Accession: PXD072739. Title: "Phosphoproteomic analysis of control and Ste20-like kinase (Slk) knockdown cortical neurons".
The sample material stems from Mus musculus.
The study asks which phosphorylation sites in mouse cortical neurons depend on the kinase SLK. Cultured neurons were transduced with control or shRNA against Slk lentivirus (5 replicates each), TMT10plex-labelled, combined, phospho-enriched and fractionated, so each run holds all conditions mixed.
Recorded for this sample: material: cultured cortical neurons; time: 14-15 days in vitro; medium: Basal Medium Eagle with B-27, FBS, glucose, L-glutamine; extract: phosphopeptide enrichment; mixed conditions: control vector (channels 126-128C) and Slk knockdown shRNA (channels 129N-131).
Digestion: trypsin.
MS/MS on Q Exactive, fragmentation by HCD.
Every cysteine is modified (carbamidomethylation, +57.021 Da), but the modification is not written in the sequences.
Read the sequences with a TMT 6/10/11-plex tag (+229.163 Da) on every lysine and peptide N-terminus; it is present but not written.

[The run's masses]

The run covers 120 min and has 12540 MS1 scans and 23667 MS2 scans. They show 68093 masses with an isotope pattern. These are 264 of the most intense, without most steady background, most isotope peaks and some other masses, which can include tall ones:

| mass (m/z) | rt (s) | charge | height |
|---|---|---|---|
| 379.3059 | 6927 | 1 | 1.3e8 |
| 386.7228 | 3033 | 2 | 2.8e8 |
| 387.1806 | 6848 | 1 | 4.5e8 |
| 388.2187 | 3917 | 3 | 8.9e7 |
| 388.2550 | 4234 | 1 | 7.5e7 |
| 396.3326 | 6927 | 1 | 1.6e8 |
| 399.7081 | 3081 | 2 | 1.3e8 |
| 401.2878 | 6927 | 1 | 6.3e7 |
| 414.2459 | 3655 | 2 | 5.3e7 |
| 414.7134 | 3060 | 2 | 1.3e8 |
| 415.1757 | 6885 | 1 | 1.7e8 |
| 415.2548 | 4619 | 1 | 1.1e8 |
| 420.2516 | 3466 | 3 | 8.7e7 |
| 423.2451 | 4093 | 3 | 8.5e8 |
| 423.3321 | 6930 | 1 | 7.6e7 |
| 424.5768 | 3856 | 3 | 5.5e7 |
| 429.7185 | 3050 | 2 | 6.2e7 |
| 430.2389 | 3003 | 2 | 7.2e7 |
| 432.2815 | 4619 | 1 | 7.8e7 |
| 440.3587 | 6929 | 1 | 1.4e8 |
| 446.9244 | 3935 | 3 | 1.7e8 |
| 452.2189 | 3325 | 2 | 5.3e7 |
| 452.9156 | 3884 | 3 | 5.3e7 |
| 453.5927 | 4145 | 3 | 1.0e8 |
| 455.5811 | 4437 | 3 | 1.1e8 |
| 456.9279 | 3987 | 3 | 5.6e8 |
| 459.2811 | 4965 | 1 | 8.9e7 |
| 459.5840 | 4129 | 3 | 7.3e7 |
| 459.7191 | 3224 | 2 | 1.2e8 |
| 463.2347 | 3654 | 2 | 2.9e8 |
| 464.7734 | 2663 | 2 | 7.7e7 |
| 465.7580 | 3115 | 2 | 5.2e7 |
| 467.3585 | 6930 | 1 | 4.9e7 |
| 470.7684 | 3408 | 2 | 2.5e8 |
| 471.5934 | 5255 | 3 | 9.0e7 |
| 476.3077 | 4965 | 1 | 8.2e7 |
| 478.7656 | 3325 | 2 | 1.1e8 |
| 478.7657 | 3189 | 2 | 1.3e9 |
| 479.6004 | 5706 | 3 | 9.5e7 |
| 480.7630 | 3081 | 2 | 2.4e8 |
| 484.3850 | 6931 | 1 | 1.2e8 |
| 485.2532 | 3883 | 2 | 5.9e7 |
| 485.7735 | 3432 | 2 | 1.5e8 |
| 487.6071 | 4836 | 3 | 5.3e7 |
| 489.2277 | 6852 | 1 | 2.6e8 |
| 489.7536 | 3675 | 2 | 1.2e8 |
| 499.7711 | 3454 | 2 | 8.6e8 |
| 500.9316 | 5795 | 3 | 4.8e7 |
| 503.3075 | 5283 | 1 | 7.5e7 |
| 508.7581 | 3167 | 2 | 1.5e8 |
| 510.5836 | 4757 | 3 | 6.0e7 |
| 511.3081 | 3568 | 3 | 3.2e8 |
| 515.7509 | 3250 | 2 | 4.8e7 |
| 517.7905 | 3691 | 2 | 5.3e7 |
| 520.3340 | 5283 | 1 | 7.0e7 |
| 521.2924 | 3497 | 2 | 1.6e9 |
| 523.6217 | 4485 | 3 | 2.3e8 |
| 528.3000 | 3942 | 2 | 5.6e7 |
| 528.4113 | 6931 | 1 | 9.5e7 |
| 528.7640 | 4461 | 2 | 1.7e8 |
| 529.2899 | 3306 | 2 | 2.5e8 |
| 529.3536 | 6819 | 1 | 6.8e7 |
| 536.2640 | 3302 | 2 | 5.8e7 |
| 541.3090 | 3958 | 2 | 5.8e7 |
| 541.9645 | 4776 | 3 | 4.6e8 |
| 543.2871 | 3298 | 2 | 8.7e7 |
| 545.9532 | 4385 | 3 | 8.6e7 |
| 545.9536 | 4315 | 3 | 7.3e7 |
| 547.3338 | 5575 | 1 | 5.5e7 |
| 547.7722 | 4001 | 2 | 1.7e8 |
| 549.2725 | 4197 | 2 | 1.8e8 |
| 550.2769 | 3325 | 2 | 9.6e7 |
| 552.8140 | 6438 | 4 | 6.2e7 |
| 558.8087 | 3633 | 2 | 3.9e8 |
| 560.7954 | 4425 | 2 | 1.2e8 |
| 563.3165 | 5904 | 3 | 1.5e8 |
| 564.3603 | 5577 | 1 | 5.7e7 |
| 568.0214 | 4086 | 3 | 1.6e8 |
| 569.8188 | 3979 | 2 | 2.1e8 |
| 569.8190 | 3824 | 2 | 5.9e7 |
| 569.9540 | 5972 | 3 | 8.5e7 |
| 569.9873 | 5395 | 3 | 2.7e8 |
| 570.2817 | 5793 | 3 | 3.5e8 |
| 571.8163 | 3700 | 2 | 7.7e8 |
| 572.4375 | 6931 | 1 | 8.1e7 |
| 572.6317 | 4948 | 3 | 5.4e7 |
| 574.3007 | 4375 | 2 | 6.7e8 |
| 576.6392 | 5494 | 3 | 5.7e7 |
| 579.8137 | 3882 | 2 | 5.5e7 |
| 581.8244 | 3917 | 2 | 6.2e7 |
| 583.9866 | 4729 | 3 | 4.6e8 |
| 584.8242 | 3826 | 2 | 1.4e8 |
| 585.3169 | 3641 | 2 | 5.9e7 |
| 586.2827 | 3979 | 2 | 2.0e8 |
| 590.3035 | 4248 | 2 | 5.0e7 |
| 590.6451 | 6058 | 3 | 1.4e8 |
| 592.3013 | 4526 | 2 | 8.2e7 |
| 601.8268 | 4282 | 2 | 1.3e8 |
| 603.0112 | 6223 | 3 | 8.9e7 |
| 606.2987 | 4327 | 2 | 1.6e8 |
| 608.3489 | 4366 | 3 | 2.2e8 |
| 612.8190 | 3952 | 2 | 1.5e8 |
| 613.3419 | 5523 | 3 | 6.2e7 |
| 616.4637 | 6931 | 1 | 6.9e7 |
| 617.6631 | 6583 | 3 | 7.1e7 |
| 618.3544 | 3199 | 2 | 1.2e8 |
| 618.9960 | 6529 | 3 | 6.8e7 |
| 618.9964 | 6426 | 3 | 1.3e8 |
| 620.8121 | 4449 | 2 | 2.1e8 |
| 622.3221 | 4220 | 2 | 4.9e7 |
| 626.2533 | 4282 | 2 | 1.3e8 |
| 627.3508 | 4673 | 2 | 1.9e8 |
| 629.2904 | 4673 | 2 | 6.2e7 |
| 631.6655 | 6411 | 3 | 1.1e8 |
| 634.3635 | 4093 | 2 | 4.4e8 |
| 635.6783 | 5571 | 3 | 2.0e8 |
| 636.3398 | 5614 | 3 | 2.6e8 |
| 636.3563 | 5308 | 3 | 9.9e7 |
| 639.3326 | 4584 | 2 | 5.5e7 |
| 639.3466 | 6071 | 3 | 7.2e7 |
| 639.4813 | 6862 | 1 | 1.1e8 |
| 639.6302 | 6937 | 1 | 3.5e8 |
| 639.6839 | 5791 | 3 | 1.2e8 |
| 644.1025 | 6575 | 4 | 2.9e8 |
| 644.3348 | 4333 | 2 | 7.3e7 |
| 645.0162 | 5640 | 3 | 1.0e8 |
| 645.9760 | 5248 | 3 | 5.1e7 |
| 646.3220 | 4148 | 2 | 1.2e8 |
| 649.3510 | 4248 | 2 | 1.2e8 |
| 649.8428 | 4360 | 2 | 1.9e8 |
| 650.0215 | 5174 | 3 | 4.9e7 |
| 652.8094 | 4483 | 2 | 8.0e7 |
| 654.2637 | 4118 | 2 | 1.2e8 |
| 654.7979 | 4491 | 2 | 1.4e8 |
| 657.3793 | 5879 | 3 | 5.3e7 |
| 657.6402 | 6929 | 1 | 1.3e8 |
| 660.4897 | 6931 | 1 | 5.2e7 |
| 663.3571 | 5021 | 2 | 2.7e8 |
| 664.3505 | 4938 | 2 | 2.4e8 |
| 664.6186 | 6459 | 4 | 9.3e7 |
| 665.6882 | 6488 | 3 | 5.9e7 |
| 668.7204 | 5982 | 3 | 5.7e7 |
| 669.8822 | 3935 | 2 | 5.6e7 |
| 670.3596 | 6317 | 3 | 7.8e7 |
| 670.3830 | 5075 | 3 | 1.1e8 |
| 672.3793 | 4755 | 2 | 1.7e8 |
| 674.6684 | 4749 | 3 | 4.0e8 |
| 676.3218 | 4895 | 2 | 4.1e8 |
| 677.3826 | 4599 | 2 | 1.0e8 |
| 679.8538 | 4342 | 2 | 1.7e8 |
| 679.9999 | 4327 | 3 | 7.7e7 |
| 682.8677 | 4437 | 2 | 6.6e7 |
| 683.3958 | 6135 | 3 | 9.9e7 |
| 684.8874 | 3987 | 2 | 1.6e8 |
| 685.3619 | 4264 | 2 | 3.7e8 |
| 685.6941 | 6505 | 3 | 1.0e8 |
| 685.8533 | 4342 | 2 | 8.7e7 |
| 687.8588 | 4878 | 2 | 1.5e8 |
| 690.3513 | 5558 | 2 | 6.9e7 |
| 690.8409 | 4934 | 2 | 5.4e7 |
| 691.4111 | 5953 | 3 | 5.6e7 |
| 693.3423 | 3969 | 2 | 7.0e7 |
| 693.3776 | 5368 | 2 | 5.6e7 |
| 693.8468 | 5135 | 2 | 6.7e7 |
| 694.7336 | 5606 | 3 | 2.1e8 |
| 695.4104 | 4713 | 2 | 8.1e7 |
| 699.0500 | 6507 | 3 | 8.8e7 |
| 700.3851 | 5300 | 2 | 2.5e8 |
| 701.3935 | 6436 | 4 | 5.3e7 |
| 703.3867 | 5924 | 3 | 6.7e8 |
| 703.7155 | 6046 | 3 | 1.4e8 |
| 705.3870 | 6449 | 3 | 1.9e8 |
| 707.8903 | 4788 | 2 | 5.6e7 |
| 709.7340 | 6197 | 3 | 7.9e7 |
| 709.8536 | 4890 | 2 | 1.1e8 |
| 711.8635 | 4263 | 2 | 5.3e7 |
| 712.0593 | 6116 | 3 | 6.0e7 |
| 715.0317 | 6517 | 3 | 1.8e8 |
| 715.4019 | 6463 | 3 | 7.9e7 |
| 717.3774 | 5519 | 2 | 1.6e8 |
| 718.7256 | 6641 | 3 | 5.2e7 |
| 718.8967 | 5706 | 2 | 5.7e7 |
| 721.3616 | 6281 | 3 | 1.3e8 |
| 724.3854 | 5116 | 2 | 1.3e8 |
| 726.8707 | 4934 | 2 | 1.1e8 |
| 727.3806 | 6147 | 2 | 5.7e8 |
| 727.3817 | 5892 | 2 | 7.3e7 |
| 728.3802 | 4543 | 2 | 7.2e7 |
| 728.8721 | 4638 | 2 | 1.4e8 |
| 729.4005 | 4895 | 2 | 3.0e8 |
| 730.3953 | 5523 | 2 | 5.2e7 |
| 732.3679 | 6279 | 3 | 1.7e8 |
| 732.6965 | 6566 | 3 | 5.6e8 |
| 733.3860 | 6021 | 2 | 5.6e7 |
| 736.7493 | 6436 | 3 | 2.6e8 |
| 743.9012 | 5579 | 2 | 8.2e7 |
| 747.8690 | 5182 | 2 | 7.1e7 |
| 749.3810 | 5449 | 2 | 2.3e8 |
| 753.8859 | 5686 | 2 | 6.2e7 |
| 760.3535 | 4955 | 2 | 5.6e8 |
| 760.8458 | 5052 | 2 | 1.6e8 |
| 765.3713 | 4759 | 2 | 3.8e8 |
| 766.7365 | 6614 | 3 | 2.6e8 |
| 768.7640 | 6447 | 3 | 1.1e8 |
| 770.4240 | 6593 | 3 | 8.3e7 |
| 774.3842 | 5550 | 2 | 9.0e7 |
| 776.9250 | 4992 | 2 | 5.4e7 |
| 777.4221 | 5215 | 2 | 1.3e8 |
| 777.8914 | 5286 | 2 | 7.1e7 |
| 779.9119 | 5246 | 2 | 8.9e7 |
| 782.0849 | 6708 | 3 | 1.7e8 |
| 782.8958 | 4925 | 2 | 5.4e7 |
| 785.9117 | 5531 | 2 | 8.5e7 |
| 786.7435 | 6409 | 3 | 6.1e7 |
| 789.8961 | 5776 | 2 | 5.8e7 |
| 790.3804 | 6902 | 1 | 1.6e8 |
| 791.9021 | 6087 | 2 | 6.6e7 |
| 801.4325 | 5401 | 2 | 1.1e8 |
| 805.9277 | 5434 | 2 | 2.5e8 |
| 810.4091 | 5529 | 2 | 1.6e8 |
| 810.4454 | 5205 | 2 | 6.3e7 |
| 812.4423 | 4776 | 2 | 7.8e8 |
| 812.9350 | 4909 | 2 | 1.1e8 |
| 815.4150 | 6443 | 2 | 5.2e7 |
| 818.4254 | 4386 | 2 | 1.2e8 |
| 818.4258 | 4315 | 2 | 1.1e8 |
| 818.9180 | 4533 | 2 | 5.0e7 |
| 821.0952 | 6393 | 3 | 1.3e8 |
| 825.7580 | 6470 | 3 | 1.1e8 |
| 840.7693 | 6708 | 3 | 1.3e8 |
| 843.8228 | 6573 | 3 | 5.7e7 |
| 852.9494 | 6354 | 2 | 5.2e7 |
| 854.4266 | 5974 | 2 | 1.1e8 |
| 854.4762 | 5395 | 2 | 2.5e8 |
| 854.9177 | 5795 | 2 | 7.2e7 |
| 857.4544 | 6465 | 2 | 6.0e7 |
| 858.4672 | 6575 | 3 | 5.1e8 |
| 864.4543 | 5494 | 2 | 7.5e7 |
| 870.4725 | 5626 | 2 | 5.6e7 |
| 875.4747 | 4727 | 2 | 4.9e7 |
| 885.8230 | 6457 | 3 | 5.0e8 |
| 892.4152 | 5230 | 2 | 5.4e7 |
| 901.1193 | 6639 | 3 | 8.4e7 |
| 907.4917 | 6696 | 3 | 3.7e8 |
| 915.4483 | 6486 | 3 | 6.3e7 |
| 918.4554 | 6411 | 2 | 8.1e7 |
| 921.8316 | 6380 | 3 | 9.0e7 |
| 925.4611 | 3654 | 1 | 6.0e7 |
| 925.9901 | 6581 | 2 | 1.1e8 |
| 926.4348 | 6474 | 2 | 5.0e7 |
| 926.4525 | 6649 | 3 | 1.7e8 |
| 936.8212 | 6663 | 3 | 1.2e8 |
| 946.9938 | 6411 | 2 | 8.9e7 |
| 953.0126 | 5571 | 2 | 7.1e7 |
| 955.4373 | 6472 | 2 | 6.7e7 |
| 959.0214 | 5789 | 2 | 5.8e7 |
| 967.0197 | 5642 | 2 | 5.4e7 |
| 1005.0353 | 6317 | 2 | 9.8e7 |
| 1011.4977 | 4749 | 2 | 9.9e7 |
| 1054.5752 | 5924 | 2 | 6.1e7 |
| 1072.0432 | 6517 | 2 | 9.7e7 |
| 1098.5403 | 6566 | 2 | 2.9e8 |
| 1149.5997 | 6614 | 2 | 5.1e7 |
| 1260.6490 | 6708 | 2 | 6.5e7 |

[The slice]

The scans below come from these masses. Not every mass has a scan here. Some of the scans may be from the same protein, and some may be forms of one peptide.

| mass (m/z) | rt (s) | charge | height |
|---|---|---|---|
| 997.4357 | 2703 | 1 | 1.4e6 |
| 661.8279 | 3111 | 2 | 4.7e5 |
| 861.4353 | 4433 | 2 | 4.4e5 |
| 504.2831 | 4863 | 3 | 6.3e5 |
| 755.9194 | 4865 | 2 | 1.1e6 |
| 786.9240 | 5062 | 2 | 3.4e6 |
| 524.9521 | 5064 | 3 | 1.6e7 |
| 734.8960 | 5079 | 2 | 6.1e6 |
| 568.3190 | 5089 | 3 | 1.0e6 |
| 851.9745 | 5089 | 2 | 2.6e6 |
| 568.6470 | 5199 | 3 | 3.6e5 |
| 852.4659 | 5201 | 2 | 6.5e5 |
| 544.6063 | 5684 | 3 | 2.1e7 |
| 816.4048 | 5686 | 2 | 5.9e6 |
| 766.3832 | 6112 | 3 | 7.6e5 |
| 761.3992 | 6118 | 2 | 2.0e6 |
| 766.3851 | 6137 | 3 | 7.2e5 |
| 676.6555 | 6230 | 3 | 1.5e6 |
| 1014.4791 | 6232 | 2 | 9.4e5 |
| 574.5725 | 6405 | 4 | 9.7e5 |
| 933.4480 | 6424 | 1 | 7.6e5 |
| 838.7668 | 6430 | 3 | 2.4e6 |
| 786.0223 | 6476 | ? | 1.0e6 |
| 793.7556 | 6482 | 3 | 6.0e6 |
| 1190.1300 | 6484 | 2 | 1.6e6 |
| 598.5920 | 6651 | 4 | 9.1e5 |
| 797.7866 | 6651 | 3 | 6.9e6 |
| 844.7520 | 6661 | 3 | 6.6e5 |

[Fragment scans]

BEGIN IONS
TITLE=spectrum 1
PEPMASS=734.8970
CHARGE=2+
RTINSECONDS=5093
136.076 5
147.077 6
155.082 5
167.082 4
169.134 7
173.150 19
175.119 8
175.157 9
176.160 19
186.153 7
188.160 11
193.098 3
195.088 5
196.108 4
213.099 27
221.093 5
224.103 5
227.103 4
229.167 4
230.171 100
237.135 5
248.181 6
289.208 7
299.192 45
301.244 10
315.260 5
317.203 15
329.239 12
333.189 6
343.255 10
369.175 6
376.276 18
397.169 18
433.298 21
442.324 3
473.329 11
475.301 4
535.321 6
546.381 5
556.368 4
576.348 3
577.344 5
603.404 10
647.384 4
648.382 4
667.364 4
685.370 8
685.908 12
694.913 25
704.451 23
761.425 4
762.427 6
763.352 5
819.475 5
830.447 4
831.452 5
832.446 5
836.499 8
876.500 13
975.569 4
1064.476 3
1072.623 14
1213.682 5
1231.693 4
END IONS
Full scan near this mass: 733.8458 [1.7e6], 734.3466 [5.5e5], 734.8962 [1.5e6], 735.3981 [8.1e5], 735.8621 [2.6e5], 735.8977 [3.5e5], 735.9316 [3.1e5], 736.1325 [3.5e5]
Sequences that fit:
#1 S(+79.97)PVGDTGLGK (high, 99%)
Ion assignments: 376.28 [y1] | 433.30 [y2] | 546.38 [y3] | 603.40 [y4] | 704.45 [y5] | 819.48 [y6] | 876.50 [y7] | 975.57 [y8] | 1072.62 [y9] | 397.17 [b1] | 667.36 [b5-98] | 369.18 [a1] | 685.91 [precursor-98^2+] | 230.17 [intact tag]

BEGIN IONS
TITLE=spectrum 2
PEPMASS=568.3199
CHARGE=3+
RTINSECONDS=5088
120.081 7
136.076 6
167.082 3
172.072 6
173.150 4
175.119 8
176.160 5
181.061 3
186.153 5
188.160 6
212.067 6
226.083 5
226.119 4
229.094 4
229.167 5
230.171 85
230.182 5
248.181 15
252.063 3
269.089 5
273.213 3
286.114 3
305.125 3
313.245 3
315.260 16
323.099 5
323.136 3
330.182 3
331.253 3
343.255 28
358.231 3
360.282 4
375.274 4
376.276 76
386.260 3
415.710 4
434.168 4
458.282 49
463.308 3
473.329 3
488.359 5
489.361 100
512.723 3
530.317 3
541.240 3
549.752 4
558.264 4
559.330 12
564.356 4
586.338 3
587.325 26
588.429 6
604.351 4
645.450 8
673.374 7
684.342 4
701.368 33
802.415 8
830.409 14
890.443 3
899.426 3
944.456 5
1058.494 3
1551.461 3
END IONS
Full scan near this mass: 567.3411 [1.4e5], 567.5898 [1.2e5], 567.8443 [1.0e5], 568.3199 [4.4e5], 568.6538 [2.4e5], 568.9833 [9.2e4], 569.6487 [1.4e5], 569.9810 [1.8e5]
Sequences that fit:
#1 IDENENNGVLK (high, 99%)
Ion assignments: 376.28 [y1] | 489.36 [y2] | 588.43 [y3] | 645.45 [y4] | 343.26 [b1] | 458.28 [b2] | 587.33 [b3] | 701.37 [b4] | 830.41 [b5] | 944.46 [b6] | 1058.49 [b7] | 684.34 [b4-17] | 315.26 [a1] | 559.33 [a3] | 673.37 [a4] | 802.42 [a5] | 172.07 [int. NG] | 229.09 [int. NN] | 286.11 [int. NNG] | 230.17 [intact tag]

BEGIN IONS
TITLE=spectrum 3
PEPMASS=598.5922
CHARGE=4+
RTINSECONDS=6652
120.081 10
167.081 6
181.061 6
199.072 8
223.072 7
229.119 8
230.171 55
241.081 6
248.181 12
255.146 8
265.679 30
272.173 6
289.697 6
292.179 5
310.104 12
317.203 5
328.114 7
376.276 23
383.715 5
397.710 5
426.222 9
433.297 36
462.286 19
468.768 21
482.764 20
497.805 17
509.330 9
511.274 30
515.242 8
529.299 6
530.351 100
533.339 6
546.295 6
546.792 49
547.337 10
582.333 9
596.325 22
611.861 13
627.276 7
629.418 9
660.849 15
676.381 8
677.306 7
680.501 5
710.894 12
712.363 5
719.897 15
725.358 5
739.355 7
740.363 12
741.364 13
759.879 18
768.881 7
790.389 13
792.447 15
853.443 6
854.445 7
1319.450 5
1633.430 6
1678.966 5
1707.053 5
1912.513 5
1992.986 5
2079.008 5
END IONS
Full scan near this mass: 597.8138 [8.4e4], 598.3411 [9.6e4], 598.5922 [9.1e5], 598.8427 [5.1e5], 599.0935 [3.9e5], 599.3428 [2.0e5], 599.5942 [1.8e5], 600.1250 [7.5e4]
Sequences that fit:
#1 RGS(+79.97)ALGIGAVEESLIVPGK (high, 99%)
Ion assignments: 376.28 [y1] | 433.30 [y2] | 530.35 [y3] | 265.68 [y3^2+] | 629.42 [y4] | 397.71 [b5^2+] | 426.22 [b6^2+] | 482.76 [b7^2+] | 511.27 [b8^2+] | 546.79 [b9^2+] | 596.33 [b10^2+] | 660.85 [b11^2+] | 768.88 [b13^2+] | 292.18 [b4-98^2+] | 462.29 [b8-98^2+] | 497.81 [b9-98^2+] | 547.34 [b10-98^2+] | 611.86 [b11-98^2+] | 676.38 [b12-98^2+] | 719.90 [b13-98^2+] | 759.88 [b13-18^2+] | 229.12 [int. VE] | 230.17 [intact tag]

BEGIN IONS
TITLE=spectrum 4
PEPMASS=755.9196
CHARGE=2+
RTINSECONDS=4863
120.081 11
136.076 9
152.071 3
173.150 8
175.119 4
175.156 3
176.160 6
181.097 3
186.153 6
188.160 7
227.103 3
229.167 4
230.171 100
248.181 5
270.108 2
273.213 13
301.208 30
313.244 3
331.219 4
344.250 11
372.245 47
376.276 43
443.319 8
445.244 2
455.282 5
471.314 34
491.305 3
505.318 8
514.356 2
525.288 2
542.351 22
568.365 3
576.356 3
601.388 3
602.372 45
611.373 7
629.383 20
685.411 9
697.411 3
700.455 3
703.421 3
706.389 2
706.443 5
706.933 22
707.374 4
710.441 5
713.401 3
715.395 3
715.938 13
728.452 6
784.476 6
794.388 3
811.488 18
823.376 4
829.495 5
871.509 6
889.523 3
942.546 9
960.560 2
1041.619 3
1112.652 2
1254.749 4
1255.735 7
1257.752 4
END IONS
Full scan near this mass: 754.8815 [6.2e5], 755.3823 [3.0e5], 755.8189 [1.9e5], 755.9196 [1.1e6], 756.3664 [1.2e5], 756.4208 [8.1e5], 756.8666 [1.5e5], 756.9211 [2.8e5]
Sequences that fit:
#1 AAVASVT(+79.97)PEK (high, 99%)
Ion assignments: 376.28 [y1] | 505.32 [y2] | 602.37 [y3] | 301.21 [b1] | 372.25 [b2] | 471.31 [b3] | 542.35 [b4] | 629.38 [b5] | 728.45 [b6] | 685.41 [y4-98] | 784.48 [y5-98] | 871.51 [y6-98] | 942.55 [y7-98] | 1041.62 [y8-98] | 1112.65 [y9-98] | 611.37 [b5-18] | 710.44 [b6-18] | 811.49 [b7-98] | 273.21 [a1] | 344.25 [a2] | 443.32 [a3] | 514.36 [a4] | 601.39 [a5] | 700.46 [a6] | 706.93 [precursor-98^2+] | 227.10 [int. PE] | 230.17 [intact tag]

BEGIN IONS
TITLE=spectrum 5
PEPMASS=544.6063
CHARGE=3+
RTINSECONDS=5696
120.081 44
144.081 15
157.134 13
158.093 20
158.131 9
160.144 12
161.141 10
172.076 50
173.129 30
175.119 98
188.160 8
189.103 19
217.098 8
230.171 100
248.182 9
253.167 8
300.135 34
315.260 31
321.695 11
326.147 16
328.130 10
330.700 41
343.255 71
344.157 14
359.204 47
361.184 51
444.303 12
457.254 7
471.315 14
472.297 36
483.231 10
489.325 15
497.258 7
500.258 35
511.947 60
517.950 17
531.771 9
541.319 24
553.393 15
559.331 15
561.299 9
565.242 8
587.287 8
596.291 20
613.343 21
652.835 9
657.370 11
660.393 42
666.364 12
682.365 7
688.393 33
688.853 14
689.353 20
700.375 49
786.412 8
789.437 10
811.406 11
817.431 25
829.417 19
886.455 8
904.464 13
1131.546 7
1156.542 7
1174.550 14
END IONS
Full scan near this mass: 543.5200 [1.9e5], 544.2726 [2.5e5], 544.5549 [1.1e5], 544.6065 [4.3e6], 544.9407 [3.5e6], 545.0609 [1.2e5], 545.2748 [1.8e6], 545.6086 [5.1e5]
Sequences that fit:
#1 LES(+79.97)FESLRGER (high, 99%)
Ion assignments: 175.12 [y1] | 361.18 [y3] | 359.20 [y6^2+] | 497.26 [y8^2+] | 343.26 [b1] | 472.30 [b2] | 158.09 [y1-17] | 344.16 [y3-17] | 500.26 [y4-17] | 613.34 [y5-17] | 700.38 [y6-17] | 829.42 [y7-17] | 531.77 [y9-98^2+] | 596.29 [y10-98^2+] | 541.32 [b3-98] | 688.39 [b4-98] | 817.43 [b5-98] | 904.46 [b6-98] | 315.26 [a1] | 444.30 [a2] | 511.95 [precursor-98^3+] | 120.08 [immonium F] | 230.17 [intact tag]

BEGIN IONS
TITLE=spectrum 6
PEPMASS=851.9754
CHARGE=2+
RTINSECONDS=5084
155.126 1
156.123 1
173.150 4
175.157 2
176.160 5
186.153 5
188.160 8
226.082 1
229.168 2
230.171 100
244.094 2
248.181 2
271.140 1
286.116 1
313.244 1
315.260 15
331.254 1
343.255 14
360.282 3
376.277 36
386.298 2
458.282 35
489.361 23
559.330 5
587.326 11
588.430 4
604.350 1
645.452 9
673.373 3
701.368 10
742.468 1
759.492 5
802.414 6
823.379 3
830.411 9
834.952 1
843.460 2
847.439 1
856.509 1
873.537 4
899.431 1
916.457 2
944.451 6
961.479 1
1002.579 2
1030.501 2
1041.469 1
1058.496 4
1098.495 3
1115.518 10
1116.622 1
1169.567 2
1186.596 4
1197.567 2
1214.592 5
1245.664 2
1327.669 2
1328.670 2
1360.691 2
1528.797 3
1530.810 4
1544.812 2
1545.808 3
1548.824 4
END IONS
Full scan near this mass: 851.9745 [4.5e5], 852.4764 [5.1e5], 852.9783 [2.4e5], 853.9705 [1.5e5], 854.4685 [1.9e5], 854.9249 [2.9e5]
The same neutral mass as scan 2, at another charge and at about the same time. Shared peaks include scan 2's b4, b5, b6, b7, y1, y2, y3 and y4.
Sequences that fit:
#1 IDENENNGVLK (high, 99%)
Ion assignments: 376.28 [y1] | 489.36 [y2] | 588.43 [y3] | 645.45 [y4] | 759.49 [y5] | 873.54 [y6] | 1002.58 [y7] | 1116.62 [y8] | 1245.66 [y9] | 1360.69 [y10] | 343.26 [b1] | 458.28 [b2] | 587.33 [b3] | 701.37 [b4] | 830.41 [b5] | 944.45 [b6] | 1058.50 [b7] | 1115.52 [b8] | 1214.59 [b9] | 1327.67 [b10] | 742.47 [y5-17] | 856.51 [y6-17] | 1041.47 [b7-17] | 1098.50 [b8-17] | 1197.57 [b9-17] | 315.26 [a1] | 559.33 [a3] | 673.37 [a4] | 802.41 [a5] | 916.46 [a6] | 1030.50 [a7] | 1186.60 [a9] | 843.46 [precursor-17^2+] | 226.08 [int. EN-18] | 244.09 [int. EN] | 271.14 [int. NGV] | 286.12 [int. NNG] | 230.17 [intact tag] | 1328.67 [b10 iso1]

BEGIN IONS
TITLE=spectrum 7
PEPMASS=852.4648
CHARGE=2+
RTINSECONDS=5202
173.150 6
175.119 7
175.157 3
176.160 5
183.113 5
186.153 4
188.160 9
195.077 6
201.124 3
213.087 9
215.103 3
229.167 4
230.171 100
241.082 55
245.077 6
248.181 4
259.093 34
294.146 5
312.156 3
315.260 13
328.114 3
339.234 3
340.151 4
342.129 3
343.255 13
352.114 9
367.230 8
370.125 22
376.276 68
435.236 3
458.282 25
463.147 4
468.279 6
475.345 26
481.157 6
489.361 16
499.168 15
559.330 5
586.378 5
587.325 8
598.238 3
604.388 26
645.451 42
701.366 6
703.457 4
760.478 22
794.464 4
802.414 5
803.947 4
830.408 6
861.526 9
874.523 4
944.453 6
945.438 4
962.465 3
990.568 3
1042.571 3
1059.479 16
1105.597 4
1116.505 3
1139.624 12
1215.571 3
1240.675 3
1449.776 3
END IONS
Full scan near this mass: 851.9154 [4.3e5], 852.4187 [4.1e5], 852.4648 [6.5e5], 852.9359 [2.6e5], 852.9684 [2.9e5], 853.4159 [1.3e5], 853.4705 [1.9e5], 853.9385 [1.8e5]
Relative to scan 2, the neutral mass is about 0.98 Da heavier. Shared peaks include that scan's b2, b3, b4, b5, b6, y1, y2 and y4. Shifted by that mass: that scan's b7 to 1059.48.
Sequences that fit:
#1 IDENENN(+0.98)GVLK (high, 99%)
Ion assignments: 376.28 [y1] | 489.36 [y2] | 645.45 [y4] | 760.48 [y5] | 874.52 [y6] | 343.26 [b1] | 458.28 [b2] | 587.33 [b3] | 701.37 [b4] | 830.41 [b5] | 944.45 [b6] | 1059.48 [b7] | 1116.51 [b8] | 1215.57 [b9] | 315.26 [a1] | 559.33 [a3] | 802.41 [a5] | 230.17 [intact tag]

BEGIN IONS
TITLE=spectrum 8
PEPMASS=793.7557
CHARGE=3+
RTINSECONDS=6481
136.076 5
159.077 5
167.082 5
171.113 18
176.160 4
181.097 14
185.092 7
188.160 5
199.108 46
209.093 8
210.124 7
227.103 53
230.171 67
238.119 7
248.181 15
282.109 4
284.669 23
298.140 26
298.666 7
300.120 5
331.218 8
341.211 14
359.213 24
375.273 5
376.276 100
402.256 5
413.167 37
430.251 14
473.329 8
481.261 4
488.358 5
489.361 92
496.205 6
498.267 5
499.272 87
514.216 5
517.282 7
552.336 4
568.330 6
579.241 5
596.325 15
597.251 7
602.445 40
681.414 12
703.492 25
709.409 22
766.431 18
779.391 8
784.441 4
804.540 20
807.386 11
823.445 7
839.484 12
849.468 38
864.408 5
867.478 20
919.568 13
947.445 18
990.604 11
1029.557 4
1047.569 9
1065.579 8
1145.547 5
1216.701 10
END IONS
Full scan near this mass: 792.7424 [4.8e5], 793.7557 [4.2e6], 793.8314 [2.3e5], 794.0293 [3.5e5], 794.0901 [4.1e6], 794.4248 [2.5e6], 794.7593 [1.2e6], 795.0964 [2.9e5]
Sequences that fit:
#1 Q(+0.98)ASPLGT(+79.97)PTPEADTTLLK (fairly high, 90%)
Ion assignments: 376.28 [y1] | 489.36 [y2] | 602.45 [y3] | 703.49 [y4] | 804.54 [y5] | 919.57 [y6] | 990.60 [y7] | 1216.70 [y9] | 359.21 [b1] | 430.25 [b2] | 517.28 [b3] | 784.44 [b6] | 499.27 [b3-18] | 596.33 [b4-18] | 709.41 [b5-18] | 766.43 [b6-18] | 867.48 [b7-98] | 947.45 [b7-18] | 1065.58 [b9-98] | 1145.55 [b9-18] | 331.22 [a1] | 402.26 [a2] | 159.08 [int. AS] | 167.08 [int. SP-18] | 171.11 [int. LG] | 181.10 [int. PT-18] | 185.09 [int. SP] | 199.11 [int. PT] | 209.09 [int. PE-18] | 227.10 [int. PE] | 298.14 [int. PEA] | 413.17 [int. PEAD] | 514.22 [int. PEADT] | 230.17 [intact tag]

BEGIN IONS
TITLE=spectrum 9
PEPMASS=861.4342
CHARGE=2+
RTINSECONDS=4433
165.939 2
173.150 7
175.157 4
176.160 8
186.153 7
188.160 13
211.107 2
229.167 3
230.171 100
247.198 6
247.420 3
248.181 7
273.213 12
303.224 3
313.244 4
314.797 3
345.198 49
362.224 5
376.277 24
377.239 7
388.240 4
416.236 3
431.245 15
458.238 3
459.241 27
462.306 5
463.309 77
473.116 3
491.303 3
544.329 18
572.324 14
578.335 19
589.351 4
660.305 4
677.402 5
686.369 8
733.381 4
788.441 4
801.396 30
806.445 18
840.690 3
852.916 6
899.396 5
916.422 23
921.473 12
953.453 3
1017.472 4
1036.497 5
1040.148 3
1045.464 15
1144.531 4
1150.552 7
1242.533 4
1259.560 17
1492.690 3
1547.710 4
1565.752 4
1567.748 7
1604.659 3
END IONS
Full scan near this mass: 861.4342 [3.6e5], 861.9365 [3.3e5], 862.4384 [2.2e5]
Sequences that fit:
#1 DNLNDDEVDSK (high, 99%)
Ion assignments: 376.28 [y1] | 463.31 [y2] | 578.34 [y3] | 677.40 [y4] | 806.45 [y5] | 921.47 [y6] | 1036.50 [y7] | 1150.55 [y8] | 345.20 [b1] | 459.24 [b2] | 572.32 [b3] | 686.37 [b4] | 801.40 [b5] | 916.42 [b6] | 1045.46 [b7] | 1144.53 [b8] | 1259.56 [b9] | 788.44 [y5-18] | 899.40 [b6-17] | 1242.53 [b9-17] | 431.25 [a2] | 544.33 [a3] | 1017.47 [a7] | 852.92 [precursor-17^2+] | 230.17 [intact tag]

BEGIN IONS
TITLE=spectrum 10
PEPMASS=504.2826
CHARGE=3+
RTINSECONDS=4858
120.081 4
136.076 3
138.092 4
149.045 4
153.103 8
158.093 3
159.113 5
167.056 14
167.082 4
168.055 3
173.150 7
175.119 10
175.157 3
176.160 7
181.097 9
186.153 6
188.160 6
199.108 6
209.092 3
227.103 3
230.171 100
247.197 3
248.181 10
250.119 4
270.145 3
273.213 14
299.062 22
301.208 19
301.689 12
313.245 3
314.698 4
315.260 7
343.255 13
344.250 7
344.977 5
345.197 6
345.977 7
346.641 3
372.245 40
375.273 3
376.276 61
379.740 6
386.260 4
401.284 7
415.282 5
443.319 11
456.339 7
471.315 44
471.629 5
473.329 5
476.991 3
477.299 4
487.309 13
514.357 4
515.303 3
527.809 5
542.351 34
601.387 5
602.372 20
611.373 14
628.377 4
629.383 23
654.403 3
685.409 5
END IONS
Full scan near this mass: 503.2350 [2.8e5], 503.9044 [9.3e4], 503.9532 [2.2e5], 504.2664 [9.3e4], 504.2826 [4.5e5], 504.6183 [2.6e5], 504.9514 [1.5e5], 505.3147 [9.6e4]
Same neutral mass as scan 4, in a different charge state and at about the same time. The peaks in common include that scan's b1, b2, b3, b4, b5, y1 and y3.
Sequences that fit:
#1 AAVASVT(+79.97)PEK (high, 99%)
Ion assignments: 376.28 [y1] | 602.37 [y3] | 301.69 [y3^2+] | 301.21 [b1] | 372.25 [b2] | 471.32 [b3] | 542.35 [b4] | 629.38 [b5] | 487.31 [y2-18] | 685.41 [y4-98] | 611.37 [b5-18] | 273.21 [a1] | 344.25 [a2] | 443.32 [a3] | 514.36 [a4] | 601.39 [a5] | 199.11 [int. PE-28] | 209.09 [int. PE-18] | 227.10 [int. PE] | 230.17 [intact tag]

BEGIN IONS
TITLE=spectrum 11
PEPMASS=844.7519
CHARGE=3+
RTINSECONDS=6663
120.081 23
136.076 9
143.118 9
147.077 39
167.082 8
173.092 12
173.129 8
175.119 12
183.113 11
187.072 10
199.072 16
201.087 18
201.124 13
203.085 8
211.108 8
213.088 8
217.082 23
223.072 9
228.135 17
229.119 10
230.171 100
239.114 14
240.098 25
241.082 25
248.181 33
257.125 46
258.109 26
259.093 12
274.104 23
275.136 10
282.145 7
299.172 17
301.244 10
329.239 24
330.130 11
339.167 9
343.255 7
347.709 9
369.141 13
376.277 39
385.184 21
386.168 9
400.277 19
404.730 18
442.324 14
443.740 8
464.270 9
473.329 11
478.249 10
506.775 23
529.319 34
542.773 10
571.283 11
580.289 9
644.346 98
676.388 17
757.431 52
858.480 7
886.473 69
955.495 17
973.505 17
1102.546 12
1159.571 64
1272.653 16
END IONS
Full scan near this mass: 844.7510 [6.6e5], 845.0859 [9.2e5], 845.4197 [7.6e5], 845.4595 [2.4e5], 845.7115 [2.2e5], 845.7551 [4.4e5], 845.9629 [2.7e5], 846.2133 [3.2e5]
Sequences that fit:
#1 VAEDLESEGLMAEEVQAVQQQ (high, 99%)
Ion assignments: 147.08 [y1] | 275.14 [y2] | 329.24 [b1] | 400.28 [b2] | 529.32 [b3] | 644.35 [b4] | 757.43 [b5] | 886.47 [b6] | 973.51 [b7] | 1102.55 [b8] | 1159.57 [b9] | 1272.65 [b10] | 257.13 [y2-18] | 258.11 [y2-17] | 385.18 [y3-18] | 386.17 [y3-17] | 955.50 [b7-18] | 301.24 [a1] | 858.48 [a6] | 274.10 [int. SEG] | 299.17 [int. VQA] | 330.13 [int. AEE] | 230.17 [intact tag]

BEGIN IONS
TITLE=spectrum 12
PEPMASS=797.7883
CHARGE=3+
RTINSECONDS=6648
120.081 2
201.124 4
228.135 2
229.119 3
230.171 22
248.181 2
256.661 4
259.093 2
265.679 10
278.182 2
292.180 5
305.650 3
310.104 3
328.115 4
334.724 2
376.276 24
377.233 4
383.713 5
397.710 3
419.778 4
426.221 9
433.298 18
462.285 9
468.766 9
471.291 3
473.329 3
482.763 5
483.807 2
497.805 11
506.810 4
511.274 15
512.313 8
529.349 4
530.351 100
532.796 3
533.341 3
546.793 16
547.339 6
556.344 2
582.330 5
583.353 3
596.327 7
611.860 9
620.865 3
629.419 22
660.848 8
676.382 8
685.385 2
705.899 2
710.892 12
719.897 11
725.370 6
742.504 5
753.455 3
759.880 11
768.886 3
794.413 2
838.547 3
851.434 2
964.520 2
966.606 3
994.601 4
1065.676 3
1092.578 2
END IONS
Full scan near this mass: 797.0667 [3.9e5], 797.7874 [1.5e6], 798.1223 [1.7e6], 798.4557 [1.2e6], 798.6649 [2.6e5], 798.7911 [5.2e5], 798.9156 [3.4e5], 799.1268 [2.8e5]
Same neutral mass as scan 3, in a different charge state and at about the same time. The peaks in common include that scan's b10^2+, b11^2+, b13^2+, y1, y2, y3, y3^2+ and y4.
Sequences that fit:
#1 RGS(+79.97)ALGIGAVEESLIVPGK (high, 99%)
Ion assignments: 376.28 [y1] | 433.30 [y2] | 530.35 [y3] | 265.68 [y3^2+] | 629.42 [y4] | 742.50 [y5] | 305.65 [b3^2+] | 794.41 [b5] | 397.71 [b5^2+] | 851.43 [b6] | 426.22 [b6^2+] | 964.52 [b7] | 482.76 [b7^2+] | 511.27 [b8^2+] | 1092.58 [b9] | 546.79 [b9^2+] | 596.33 [b10^2+] | 660.85 [b11^2+] | 725.37 [b12^2+] | 768.89 [b13^2+] | 512.31 [b3-98] | 256.66 [b3-98^2+] | 583.35 [b4-98] | 292.18 [b4-98^2+] | 753.46 [b6-98] | 377.23 [b6-98^2+] | 462.29 [b8-98^2+] | 994.60 [b9-98] | 497.81 [b9-98^2+] | 547.34 [b10-98^2+] | 611.86 [b11-98^2+] | 676.38 [b12-98^2+] | 719.90 [b13-98^2+] | 759.88 [b13-18^2+] | 201.12 [int. SL] | 228.14 [int. GIG] | 229.12 [int. VE] | 259.09 [int. EE] | 230.17 [intact tag]

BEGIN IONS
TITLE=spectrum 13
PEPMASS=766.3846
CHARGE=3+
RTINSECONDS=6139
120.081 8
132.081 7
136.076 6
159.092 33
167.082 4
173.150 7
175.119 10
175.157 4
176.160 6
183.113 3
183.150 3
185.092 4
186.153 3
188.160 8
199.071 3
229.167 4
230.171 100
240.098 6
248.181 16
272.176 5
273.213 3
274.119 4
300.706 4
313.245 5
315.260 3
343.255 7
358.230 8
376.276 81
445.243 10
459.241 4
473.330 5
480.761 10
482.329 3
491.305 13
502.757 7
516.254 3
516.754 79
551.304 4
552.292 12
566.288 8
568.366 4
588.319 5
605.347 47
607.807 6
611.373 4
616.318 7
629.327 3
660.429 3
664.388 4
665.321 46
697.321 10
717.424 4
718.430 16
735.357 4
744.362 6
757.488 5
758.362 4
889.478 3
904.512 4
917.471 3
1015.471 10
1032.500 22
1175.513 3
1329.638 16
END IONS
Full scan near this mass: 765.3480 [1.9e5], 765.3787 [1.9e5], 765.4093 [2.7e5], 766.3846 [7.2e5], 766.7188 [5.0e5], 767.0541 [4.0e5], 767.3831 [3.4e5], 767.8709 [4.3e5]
Sequences that fit:
#1 LRECEDVM(+15.99)DWINDK (high, 99%)
Ion assignments: 376.28 [y1] | 491.31 [y2] | 605.35 [y3] | 718.43 [y4] | 904.51 [y5] | 343.26 [b1] | 917.47 [b5] | 459.24 [b5^2+] | 1032.50 [b6] | 516.75 [b6^2+] | 566.29 [b7^2+] | 697.32 [b9^2+] | 588.32 [y3-17] | 482.33 [b2-17] | 611.37 [b3-17] | 1015.47 [b6-17] | 1329.64 [b9-64] | 315.26 [a1] | 889.48 [a5] | 159.09 [immonium W] | 230.17 [intact tag]

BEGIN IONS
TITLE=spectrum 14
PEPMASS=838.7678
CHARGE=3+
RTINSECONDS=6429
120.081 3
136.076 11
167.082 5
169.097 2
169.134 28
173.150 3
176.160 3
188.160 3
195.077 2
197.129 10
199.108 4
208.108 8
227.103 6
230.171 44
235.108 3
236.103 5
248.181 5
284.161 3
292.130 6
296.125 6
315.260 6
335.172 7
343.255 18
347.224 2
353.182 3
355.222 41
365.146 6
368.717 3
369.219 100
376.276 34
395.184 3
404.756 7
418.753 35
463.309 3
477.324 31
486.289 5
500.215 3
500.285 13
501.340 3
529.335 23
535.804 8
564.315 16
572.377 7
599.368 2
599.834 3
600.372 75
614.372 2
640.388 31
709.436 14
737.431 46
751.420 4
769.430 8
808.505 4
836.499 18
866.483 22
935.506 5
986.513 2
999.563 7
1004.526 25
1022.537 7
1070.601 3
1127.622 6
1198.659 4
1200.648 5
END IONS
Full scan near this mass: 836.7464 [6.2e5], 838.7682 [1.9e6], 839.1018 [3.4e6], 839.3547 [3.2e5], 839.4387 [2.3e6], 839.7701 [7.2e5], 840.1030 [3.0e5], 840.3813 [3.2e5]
Sequences that fit:
#1 LWAHVYAGAPVSS(+79.97)PEYTK (fairly high, 90%)
#2 LWAHVYAGAPVS(+79.97)SPEYTK (very low, 10%)
Ion assignments for the first candidate: 376.28 [y1] | 477.32 [y2] | 640.39 [y3] | 769.43 [y4] | 866.48 [y5] | 343.26 [b1] | 529.34 [b2] | 600.37 [b3] | 737.43 [b4] | 369.22 [b4^2+] | 836.50 [b5] | 418.75 [b5^2+] | 999.56 [b6] | 500.29 [b6^2+] | 1070.60 [b7] | 535.80 [b7^2+] | 1127.62 [b8] | 564.32 [b8^2+] | 1198.66 [b9] | 599.83 [b9^2+] | 751.42 [y4-18] | 935.51 [y6-98] | 1022.54 [y7-98] | 315.26 [a1] | 501.34 [a2] | 572.38 [a3] | 709.44 [a4] | 808.51 [a5] | 169.10 [int. AP] | 169.13 [int. PV-28] | 197.13 [int. PV] | 199.11 [int. PE-28] | 227.10 [int. PE] | 235.11 [int. YA] | 284.16 [int. PVS] | 292.13 [int. YAG] | 395.18 [int. WAH] | 136.08 [immonium Y] | 230.17 [intact tag]

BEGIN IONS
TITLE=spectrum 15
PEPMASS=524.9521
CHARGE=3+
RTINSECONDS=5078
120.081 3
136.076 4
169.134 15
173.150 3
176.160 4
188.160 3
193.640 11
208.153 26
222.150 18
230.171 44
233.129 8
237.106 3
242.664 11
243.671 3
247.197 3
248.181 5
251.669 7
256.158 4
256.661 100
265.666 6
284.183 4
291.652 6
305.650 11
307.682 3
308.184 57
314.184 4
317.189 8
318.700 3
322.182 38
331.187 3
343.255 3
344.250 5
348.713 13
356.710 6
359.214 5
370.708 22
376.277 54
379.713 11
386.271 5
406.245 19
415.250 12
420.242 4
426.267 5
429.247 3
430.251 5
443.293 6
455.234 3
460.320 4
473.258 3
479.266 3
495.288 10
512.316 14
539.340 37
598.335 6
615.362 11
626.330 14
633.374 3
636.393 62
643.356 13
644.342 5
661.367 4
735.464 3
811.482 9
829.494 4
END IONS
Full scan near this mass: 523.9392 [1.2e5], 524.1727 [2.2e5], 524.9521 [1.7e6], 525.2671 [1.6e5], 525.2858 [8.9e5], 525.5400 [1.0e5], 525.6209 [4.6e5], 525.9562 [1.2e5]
Sequences that fit:
#1 RGS(+79.97)MPVPYK (high, 99%)
Ion assignments: 376.28 [y1] | 539.34 [y2] | 636.39 [y3] | 318.70 [y3^2+] | 735.46 [y4] | 386.27 [b1] | 193.64 [b1^2+] | 443.29 [b2] | 222.15 [b2^2+] | 305.65 [b3^2+] | 426.27 [b2-17] | 512.32 [b3-98] | 256.66 [b3-98^2+] | 643.36 [b4-98] | 322.18 [b4-98^2+] | 370.71 [b5-98^2+] | 420.24 [b6-98^2+] | 136.08 [immonium Y] | 230.17 [intact tag]

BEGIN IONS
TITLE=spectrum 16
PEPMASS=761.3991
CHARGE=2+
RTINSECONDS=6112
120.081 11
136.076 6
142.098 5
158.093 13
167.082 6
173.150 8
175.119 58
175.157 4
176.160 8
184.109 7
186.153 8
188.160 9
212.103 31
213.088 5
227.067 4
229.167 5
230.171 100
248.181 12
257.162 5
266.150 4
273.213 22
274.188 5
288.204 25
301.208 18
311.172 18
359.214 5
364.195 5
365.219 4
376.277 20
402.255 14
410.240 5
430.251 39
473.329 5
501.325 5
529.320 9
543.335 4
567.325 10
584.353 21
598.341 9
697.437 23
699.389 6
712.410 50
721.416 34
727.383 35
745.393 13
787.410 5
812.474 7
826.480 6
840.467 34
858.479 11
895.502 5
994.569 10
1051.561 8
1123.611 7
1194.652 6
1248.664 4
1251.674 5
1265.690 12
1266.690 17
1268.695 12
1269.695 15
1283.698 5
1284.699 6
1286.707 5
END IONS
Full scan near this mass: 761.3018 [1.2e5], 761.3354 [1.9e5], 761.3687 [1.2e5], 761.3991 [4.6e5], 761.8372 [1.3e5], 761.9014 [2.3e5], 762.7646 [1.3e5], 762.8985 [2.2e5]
Sequences that fit:
#1 AEVS(+79.97)ELPNVVR (high, 99%)
Ion assignments: 175.12 [y1] | 274.19 [y2] | 584.35 [y5] | 697.44 [y6] | 826.48 [y7] | 301.21 [b1] | 430.25 [b2] | 529.32 [b3] | 158.09 [y1-17] | 257.16 [y2-17] | 567.33 [y5-17] | 895.50 [y8-98] | 994.57 [y9-98] | 1123.61 [y10-98] | 598.34 [b4-98] | 727.38 [b5-98] | 840.47 [b6-98] | 1051.56 [b8-98] | 273.21 [a1] | 402.26 [a2] | 501.33 [a3] | 712.41 [precursor-98^2+] | 184.11 [int. PN-28] | 212.10 [int. PN] | 311.17 [int. PNV] | 410.24 [int. PNVV] | 230.17 [intact tag]

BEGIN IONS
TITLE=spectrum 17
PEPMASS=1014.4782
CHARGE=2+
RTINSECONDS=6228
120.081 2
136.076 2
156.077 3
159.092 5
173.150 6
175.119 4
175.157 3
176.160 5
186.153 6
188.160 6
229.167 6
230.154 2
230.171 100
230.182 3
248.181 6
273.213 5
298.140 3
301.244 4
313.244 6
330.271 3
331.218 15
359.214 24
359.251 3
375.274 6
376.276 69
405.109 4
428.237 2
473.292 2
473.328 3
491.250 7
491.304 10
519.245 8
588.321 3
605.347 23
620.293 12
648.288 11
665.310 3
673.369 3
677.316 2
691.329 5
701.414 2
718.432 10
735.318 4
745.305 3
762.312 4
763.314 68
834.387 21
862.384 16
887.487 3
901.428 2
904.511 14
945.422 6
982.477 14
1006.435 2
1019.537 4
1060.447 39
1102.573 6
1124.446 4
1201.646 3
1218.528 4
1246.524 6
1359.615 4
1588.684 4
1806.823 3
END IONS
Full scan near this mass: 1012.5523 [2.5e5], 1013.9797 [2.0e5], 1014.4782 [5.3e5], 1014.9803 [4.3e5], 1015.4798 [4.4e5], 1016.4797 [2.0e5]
Relative to scan 13, the neutral mass is about 269.19 Da lighter. Shared peaks include scan 13's y1, y2, y3, y4 and y5. Shifted by that mass: that scan's b5 to 648.29 (b3 here), b6 to 763.31 (b4 here).
Sequences that fit:
#1 ECEDVM(+15.99)DWINDK (high, 99%)
Ion assignments: 376.28 [y1] | 491.30 [y2] | 605.35 [y3] | 718.43 [y4] | 904.51 [y5] | 1019.54 [y6] | 359.21 [b1] | 519.25 [b2] | 648.29 [b3] | 763.31 [b4] | 862.38 [b5] | 1124.45 [b7] | 359.25 [y1-17] | 473.29 [y2-18] | 588.32 [y3-17] | 887.49 [y5-17] | 1102.57 [y7-64] | 1201.65 [y8-64] | 745.31 [b4-18] | 945.42 [b6-64] | 1060.45 [b7-64] | 1246.52 [b8-64] | 1359.62 [b9-64] | 1588.68 [b11-64] | 331.22 [a1] | 491.25 [a2] | 620.29 [a3] | 735.32 [a4] | 834.39 [a5] | 982.48 [precursor-64^2+] | 405.11 [int. CED] | 159.09 [immonium W] | 230.17 [intact tag]

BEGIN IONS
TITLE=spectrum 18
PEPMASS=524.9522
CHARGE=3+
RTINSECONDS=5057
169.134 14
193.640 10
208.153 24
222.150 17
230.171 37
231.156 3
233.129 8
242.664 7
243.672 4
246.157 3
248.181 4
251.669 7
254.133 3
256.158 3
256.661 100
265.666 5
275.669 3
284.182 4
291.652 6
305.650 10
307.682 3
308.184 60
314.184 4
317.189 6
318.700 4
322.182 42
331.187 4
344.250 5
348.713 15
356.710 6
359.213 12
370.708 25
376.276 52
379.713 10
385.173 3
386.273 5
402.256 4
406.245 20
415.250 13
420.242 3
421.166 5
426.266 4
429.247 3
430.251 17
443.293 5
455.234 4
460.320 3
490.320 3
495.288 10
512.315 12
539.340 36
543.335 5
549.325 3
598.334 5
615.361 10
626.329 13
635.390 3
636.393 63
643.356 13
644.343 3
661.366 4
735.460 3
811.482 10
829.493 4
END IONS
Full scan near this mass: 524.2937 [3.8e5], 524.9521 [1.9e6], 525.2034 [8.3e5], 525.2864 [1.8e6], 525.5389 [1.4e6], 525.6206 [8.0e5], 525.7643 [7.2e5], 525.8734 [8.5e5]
Same precursor as scan 15 and at about the same time. Recurring here: that scan's b2, b2^2+, b3^2+, y1, y2, y3, y3^2+ and y4.
Sequences that fit:
#1 RGS(+79.97)MPVPYK (high, 99%)
Ion assignments: 376.28 [y1] | 539.34 [y2] | 636.39 [y3] | 318.70 [y3^2+] | 735.46 [y4] | 386.27 [b1] | 193.64 [b1^2+] | 443.29 [b2] | 222.15 [b2^2+] | 305.65 [b3^2+] | 426.27 [b2-17] | 512.32 [b3-98] | 256.66 [b3-98^2+] | 643.36 [b4-98] | 322.18 [b4-98^2+] | 370.71 [b5-98^2+] | 420.24 [b6-98^2+] | 230.17 [intact tag]

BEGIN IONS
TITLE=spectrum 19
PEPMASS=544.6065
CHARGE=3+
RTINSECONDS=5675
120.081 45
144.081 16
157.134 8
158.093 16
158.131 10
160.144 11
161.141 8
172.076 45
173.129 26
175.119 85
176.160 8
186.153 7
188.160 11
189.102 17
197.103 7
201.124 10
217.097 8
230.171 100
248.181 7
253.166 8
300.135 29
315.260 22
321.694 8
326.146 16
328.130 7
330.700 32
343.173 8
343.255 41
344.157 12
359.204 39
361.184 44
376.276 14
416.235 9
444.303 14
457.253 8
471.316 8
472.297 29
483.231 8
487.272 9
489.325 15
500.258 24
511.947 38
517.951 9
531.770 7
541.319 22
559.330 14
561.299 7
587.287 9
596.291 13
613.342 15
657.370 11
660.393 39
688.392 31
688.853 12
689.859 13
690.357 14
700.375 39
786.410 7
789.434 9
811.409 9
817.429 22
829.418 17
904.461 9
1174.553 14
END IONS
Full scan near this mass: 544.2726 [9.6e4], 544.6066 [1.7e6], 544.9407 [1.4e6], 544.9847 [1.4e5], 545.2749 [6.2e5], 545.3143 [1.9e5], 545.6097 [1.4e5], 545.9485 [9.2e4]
The same precursor as scan 5 and at about the same time. The peaks in common include scan 5's b1, b2, y1, y3 and y6^2+.
Sequences that fit:
#1 LES(+79.97)FESLRGER (high, 99%)
Ion assignments: 175.12 [y1] | 361.18 [y3] | 359.20 [y6^2+] | 343.26 [b1] | 472.30 [b2] | 158.09 [y1-17] | 343.17 [y3-18] | 344.16 [y3-17] | 500.26 [y4-17] | 613.34 [y5-17] | 700.38 [y6-17] | 829.42 [y7-17] | 531.77 [y9-98^2+] | 596.29 [y10-98^2+] | 541.32 [b3-98] | 688.39 [b4-98] | 817.43 [b5-98] | 904.46 [b6-98] | 315.26 [a1] | 444.30 [a2] | 511.95 [precursor-98^3+] | 173.13 [int. SL-28] | 201.12 [int. SL] | 120.08 [immonium F] | 230.17 [intact tag]

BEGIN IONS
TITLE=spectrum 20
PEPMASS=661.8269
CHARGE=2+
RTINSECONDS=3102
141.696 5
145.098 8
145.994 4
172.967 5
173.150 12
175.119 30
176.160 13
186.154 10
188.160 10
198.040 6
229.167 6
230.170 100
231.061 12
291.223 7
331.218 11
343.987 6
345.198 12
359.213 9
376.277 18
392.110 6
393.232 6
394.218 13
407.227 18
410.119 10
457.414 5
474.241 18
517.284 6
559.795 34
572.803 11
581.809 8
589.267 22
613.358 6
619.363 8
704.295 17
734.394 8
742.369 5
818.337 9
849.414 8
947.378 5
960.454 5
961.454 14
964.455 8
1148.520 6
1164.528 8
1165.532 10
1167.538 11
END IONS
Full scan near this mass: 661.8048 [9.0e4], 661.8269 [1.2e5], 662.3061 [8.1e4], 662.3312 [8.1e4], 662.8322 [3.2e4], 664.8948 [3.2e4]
Sequences that fit:
#1 EDDDNEK (high, 99%)
Ion assignments: 376.28 [y1] | 619.36 [y3] | 734.39 [y4] | 849.41 [y5] | 964.46 [y6] | 359.21 [b1] | 474.24 [b2] | 589.27 [b3] | 704.30 [b4] | 818.34 [b5] | 947.38 [b6] | 331.22 [a1] | 230.17 [intact tag]

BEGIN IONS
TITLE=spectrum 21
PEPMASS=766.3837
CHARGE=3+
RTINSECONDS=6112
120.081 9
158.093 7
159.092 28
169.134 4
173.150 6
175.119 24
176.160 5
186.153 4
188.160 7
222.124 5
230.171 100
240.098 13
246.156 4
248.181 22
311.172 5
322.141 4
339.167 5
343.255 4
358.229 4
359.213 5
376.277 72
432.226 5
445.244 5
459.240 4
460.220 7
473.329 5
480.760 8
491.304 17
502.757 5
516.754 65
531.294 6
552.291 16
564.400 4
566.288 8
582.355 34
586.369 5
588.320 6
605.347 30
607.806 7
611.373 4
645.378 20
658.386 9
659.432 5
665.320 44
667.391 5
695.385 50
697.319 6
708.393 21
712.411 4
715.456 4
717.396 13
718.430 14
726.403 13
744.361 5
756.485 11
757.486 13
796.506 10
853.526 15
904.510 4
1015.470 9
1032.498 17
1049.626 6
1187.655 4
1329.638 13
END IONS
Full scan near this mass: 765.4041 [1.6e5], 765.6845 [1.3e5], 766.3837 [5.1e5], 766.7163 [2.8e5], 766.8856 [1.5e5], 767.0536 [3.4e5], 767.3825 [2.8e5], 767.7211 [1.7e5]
The same precursor as scan 13 and at about the same time. Shared peaks include scan 13's b6^2+, b7^2+, b9^2+, y1, y2, y3, y4 and y5.
Sequences that fit:
#1 LRECEDVM(+15.99)DWINDK (high, 99%)
Ion assignments: 376.28 [y1] | 491.30 [y2] | 246.16 [y2^2+] | 605.35 [y3] | 718.43 [y4] | 904.51 [y5] | 343.26 [b1] | 459.24 [b5^2+] | 1032.50 [b6] | 516.75 [b6^2+] | 566.29 [b7^2+] | 697.32 [b9^2+] | 588.32 [y3-17] | 611.37 [b3-17] | 1015.47 [b6-17] | 1329.64 [b9-64] | 159.09 [immonium W] | 230.17 [intact tag]

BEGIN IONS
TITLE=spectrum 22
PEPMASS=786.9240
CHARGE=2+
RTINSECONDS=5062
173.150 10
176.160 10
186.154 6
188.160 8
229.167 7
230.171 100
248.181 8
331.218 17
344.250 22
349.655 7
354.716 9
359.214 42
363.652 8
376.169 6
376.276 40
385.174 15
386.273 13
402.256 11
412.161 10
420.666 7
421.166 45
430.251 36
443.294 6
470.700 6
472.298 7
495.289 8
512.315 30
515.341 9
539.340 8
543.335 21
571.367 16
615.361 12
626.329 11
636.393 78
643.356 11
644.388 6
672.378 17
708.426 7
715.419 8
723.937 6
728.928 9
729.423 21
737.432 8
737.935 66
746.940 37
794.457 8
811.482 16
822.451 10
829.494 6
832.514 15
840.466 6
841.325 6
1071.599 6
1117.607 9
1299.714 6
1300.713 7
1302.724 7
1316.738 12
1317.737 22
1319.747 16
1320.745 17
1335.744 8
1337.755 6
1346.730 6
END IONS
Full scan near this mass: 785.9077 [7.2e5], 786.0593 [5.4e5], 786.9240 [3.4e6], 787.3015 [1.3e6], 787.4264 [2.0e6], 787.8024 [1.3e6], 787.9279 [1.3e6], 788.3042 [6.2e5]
The same neutral mass as scan 15, in a different charge state and at about the same time. Shared peaks include scan 15's b1, b2, y1, y2 and y3.
Sequences that fit:
#1 RGS(+79.97)MPVPYK (high, 99%)
Ion assignments: 376.28 [y1] | 539.34 [y2] | 636.39 [y3] | 832.51 [y5] | 386.27 [b1] | 443.29 [b2] | 512.32 [b3-98] | 643.36 [b4-98] | 737.94 [precursor-98^2+] | 230.17 [intact tag]

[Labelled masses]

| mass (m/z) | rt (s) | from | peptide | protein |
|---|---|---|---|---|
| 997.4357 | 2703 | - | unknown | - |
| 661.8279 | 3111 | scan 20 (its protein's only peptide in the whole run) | EDDDNEK | Cdv3 (rests on one peptide) |
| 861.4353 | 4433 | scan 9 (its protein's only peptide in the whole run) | DNLNDDEVDSK | Lyn (rests on one peptide) |
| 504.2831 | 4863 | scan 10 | AAVASVT(+79.97)PEK | Arhgef2 |
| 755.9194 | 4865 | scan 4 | AAVASVT(+79.97)PEK | Arhgef2 |
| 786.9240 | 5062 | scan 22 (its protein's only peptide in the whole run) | RGS(+79.97)MPVPYK | Rem2 (rests on one peptide) |
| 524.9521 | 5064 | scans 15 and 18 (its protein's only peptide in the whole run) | RGS(+79.97)MPVPYK | Rem2 (rests on one peptide) |
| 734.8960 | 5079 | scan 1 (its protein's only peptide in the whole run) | S(+79.97)PVGDTGLGK | Tnks1bp1 (rests on one peptide) |
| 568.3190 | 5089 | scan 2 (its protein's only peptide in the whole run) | IDENENNGVLK | Dcaf8 (rests on one peptide) |
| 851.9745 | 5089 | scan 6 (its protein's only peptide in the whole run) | IDENENNGVLK | Dcaf8 (rests on one peptide) |
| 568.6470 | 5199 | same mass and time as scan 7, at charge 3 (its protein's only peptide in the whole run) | IDENENN(+0.98)GVLK | Dcaf8 (rests on one peptide) |
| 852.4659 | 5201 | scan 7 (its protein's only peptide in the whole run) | IDENENN(+0.98)GVLK | Dcaf8 (rests on one peptide) |
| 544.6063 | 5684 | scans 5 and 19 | LES(+79.97)FESLRGER | Arhgef2 |
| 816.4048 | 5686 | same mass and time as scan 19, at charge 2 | LES(+79.97)FESLRGER | Arhgef2 |
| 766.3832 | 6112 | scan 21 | LRECEDVM(+15.99)DWINDK | Sptan1 |
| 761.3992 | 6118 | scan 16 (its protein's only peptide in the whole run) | AEVS(+79.97)ELPNVVR | Gars1 (rests on one peptide) |
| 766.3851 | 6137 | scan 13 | LRECEDVM(+15.99)DWINDK | Sptan1 |
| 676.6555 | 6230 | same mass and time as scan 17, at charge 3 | ECEDVM(+15.99)DWINDK | Sptan1 |
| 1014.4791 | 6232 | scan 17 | ECEDVM(+15.99)DWINDK | Sptan1 |
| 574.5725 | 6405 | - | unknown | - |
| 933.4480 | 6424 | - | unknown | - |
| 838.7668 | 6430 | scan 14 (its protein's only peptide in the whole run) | LWAHVYAGAPVSS(+79.97)PEYTK (site uncertain) | Ube2k (rests on one peptide) |
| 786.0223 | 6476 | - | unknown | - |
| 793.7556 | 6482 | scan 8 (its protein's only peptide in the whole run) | Q(+0.98)ASPLGT(+79.97)PTPEADTTLLK | Rem2 (rests on one peptide) |
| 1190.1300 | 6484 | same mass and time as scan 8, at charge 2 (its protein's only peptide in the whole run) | Q(+0.98)ASPLGT(+79.97)PTPEADTTLLK | Rem2 (rests on one peptide) |
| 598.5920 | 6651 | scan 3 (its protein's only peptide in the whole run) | RGS(+79.97)ALGIGAVEESLIVPGK | Rap1gap (rests on one peptide) |
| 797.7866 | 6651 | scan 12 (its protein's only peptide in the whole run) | RGS(+79.97)ALGIGAVEESLIVPGK | Rap1gap (rests on one peptide) |
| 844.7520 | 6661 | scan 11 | VAEDLESEGLMAEEVQAVQQQ | Sptan1 |

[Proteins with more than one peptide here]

- Scans 4, 5, 10 and 19: 2 peptides of Rho guanine nucleotide exchange factor 2 (Arhgef2, Q60875). These scans cover residues 644-654 and 789-798 of its 985 residues.
- Scans 8, 15, 18 and 22: 2 peptides of GTP-binding protein REM 2 (Rem2, Q8VEL9). These scans cover residues 25-42 and 67-75 of its 341 residues.
- Scans 11, 13, 17 and 21: 3 peptides of Spectrin alpha chain, non-erythrocytic 1 (Sptan1, P16546). These scans cover residues 155-168 and 1153-1173 of its 2472 residues.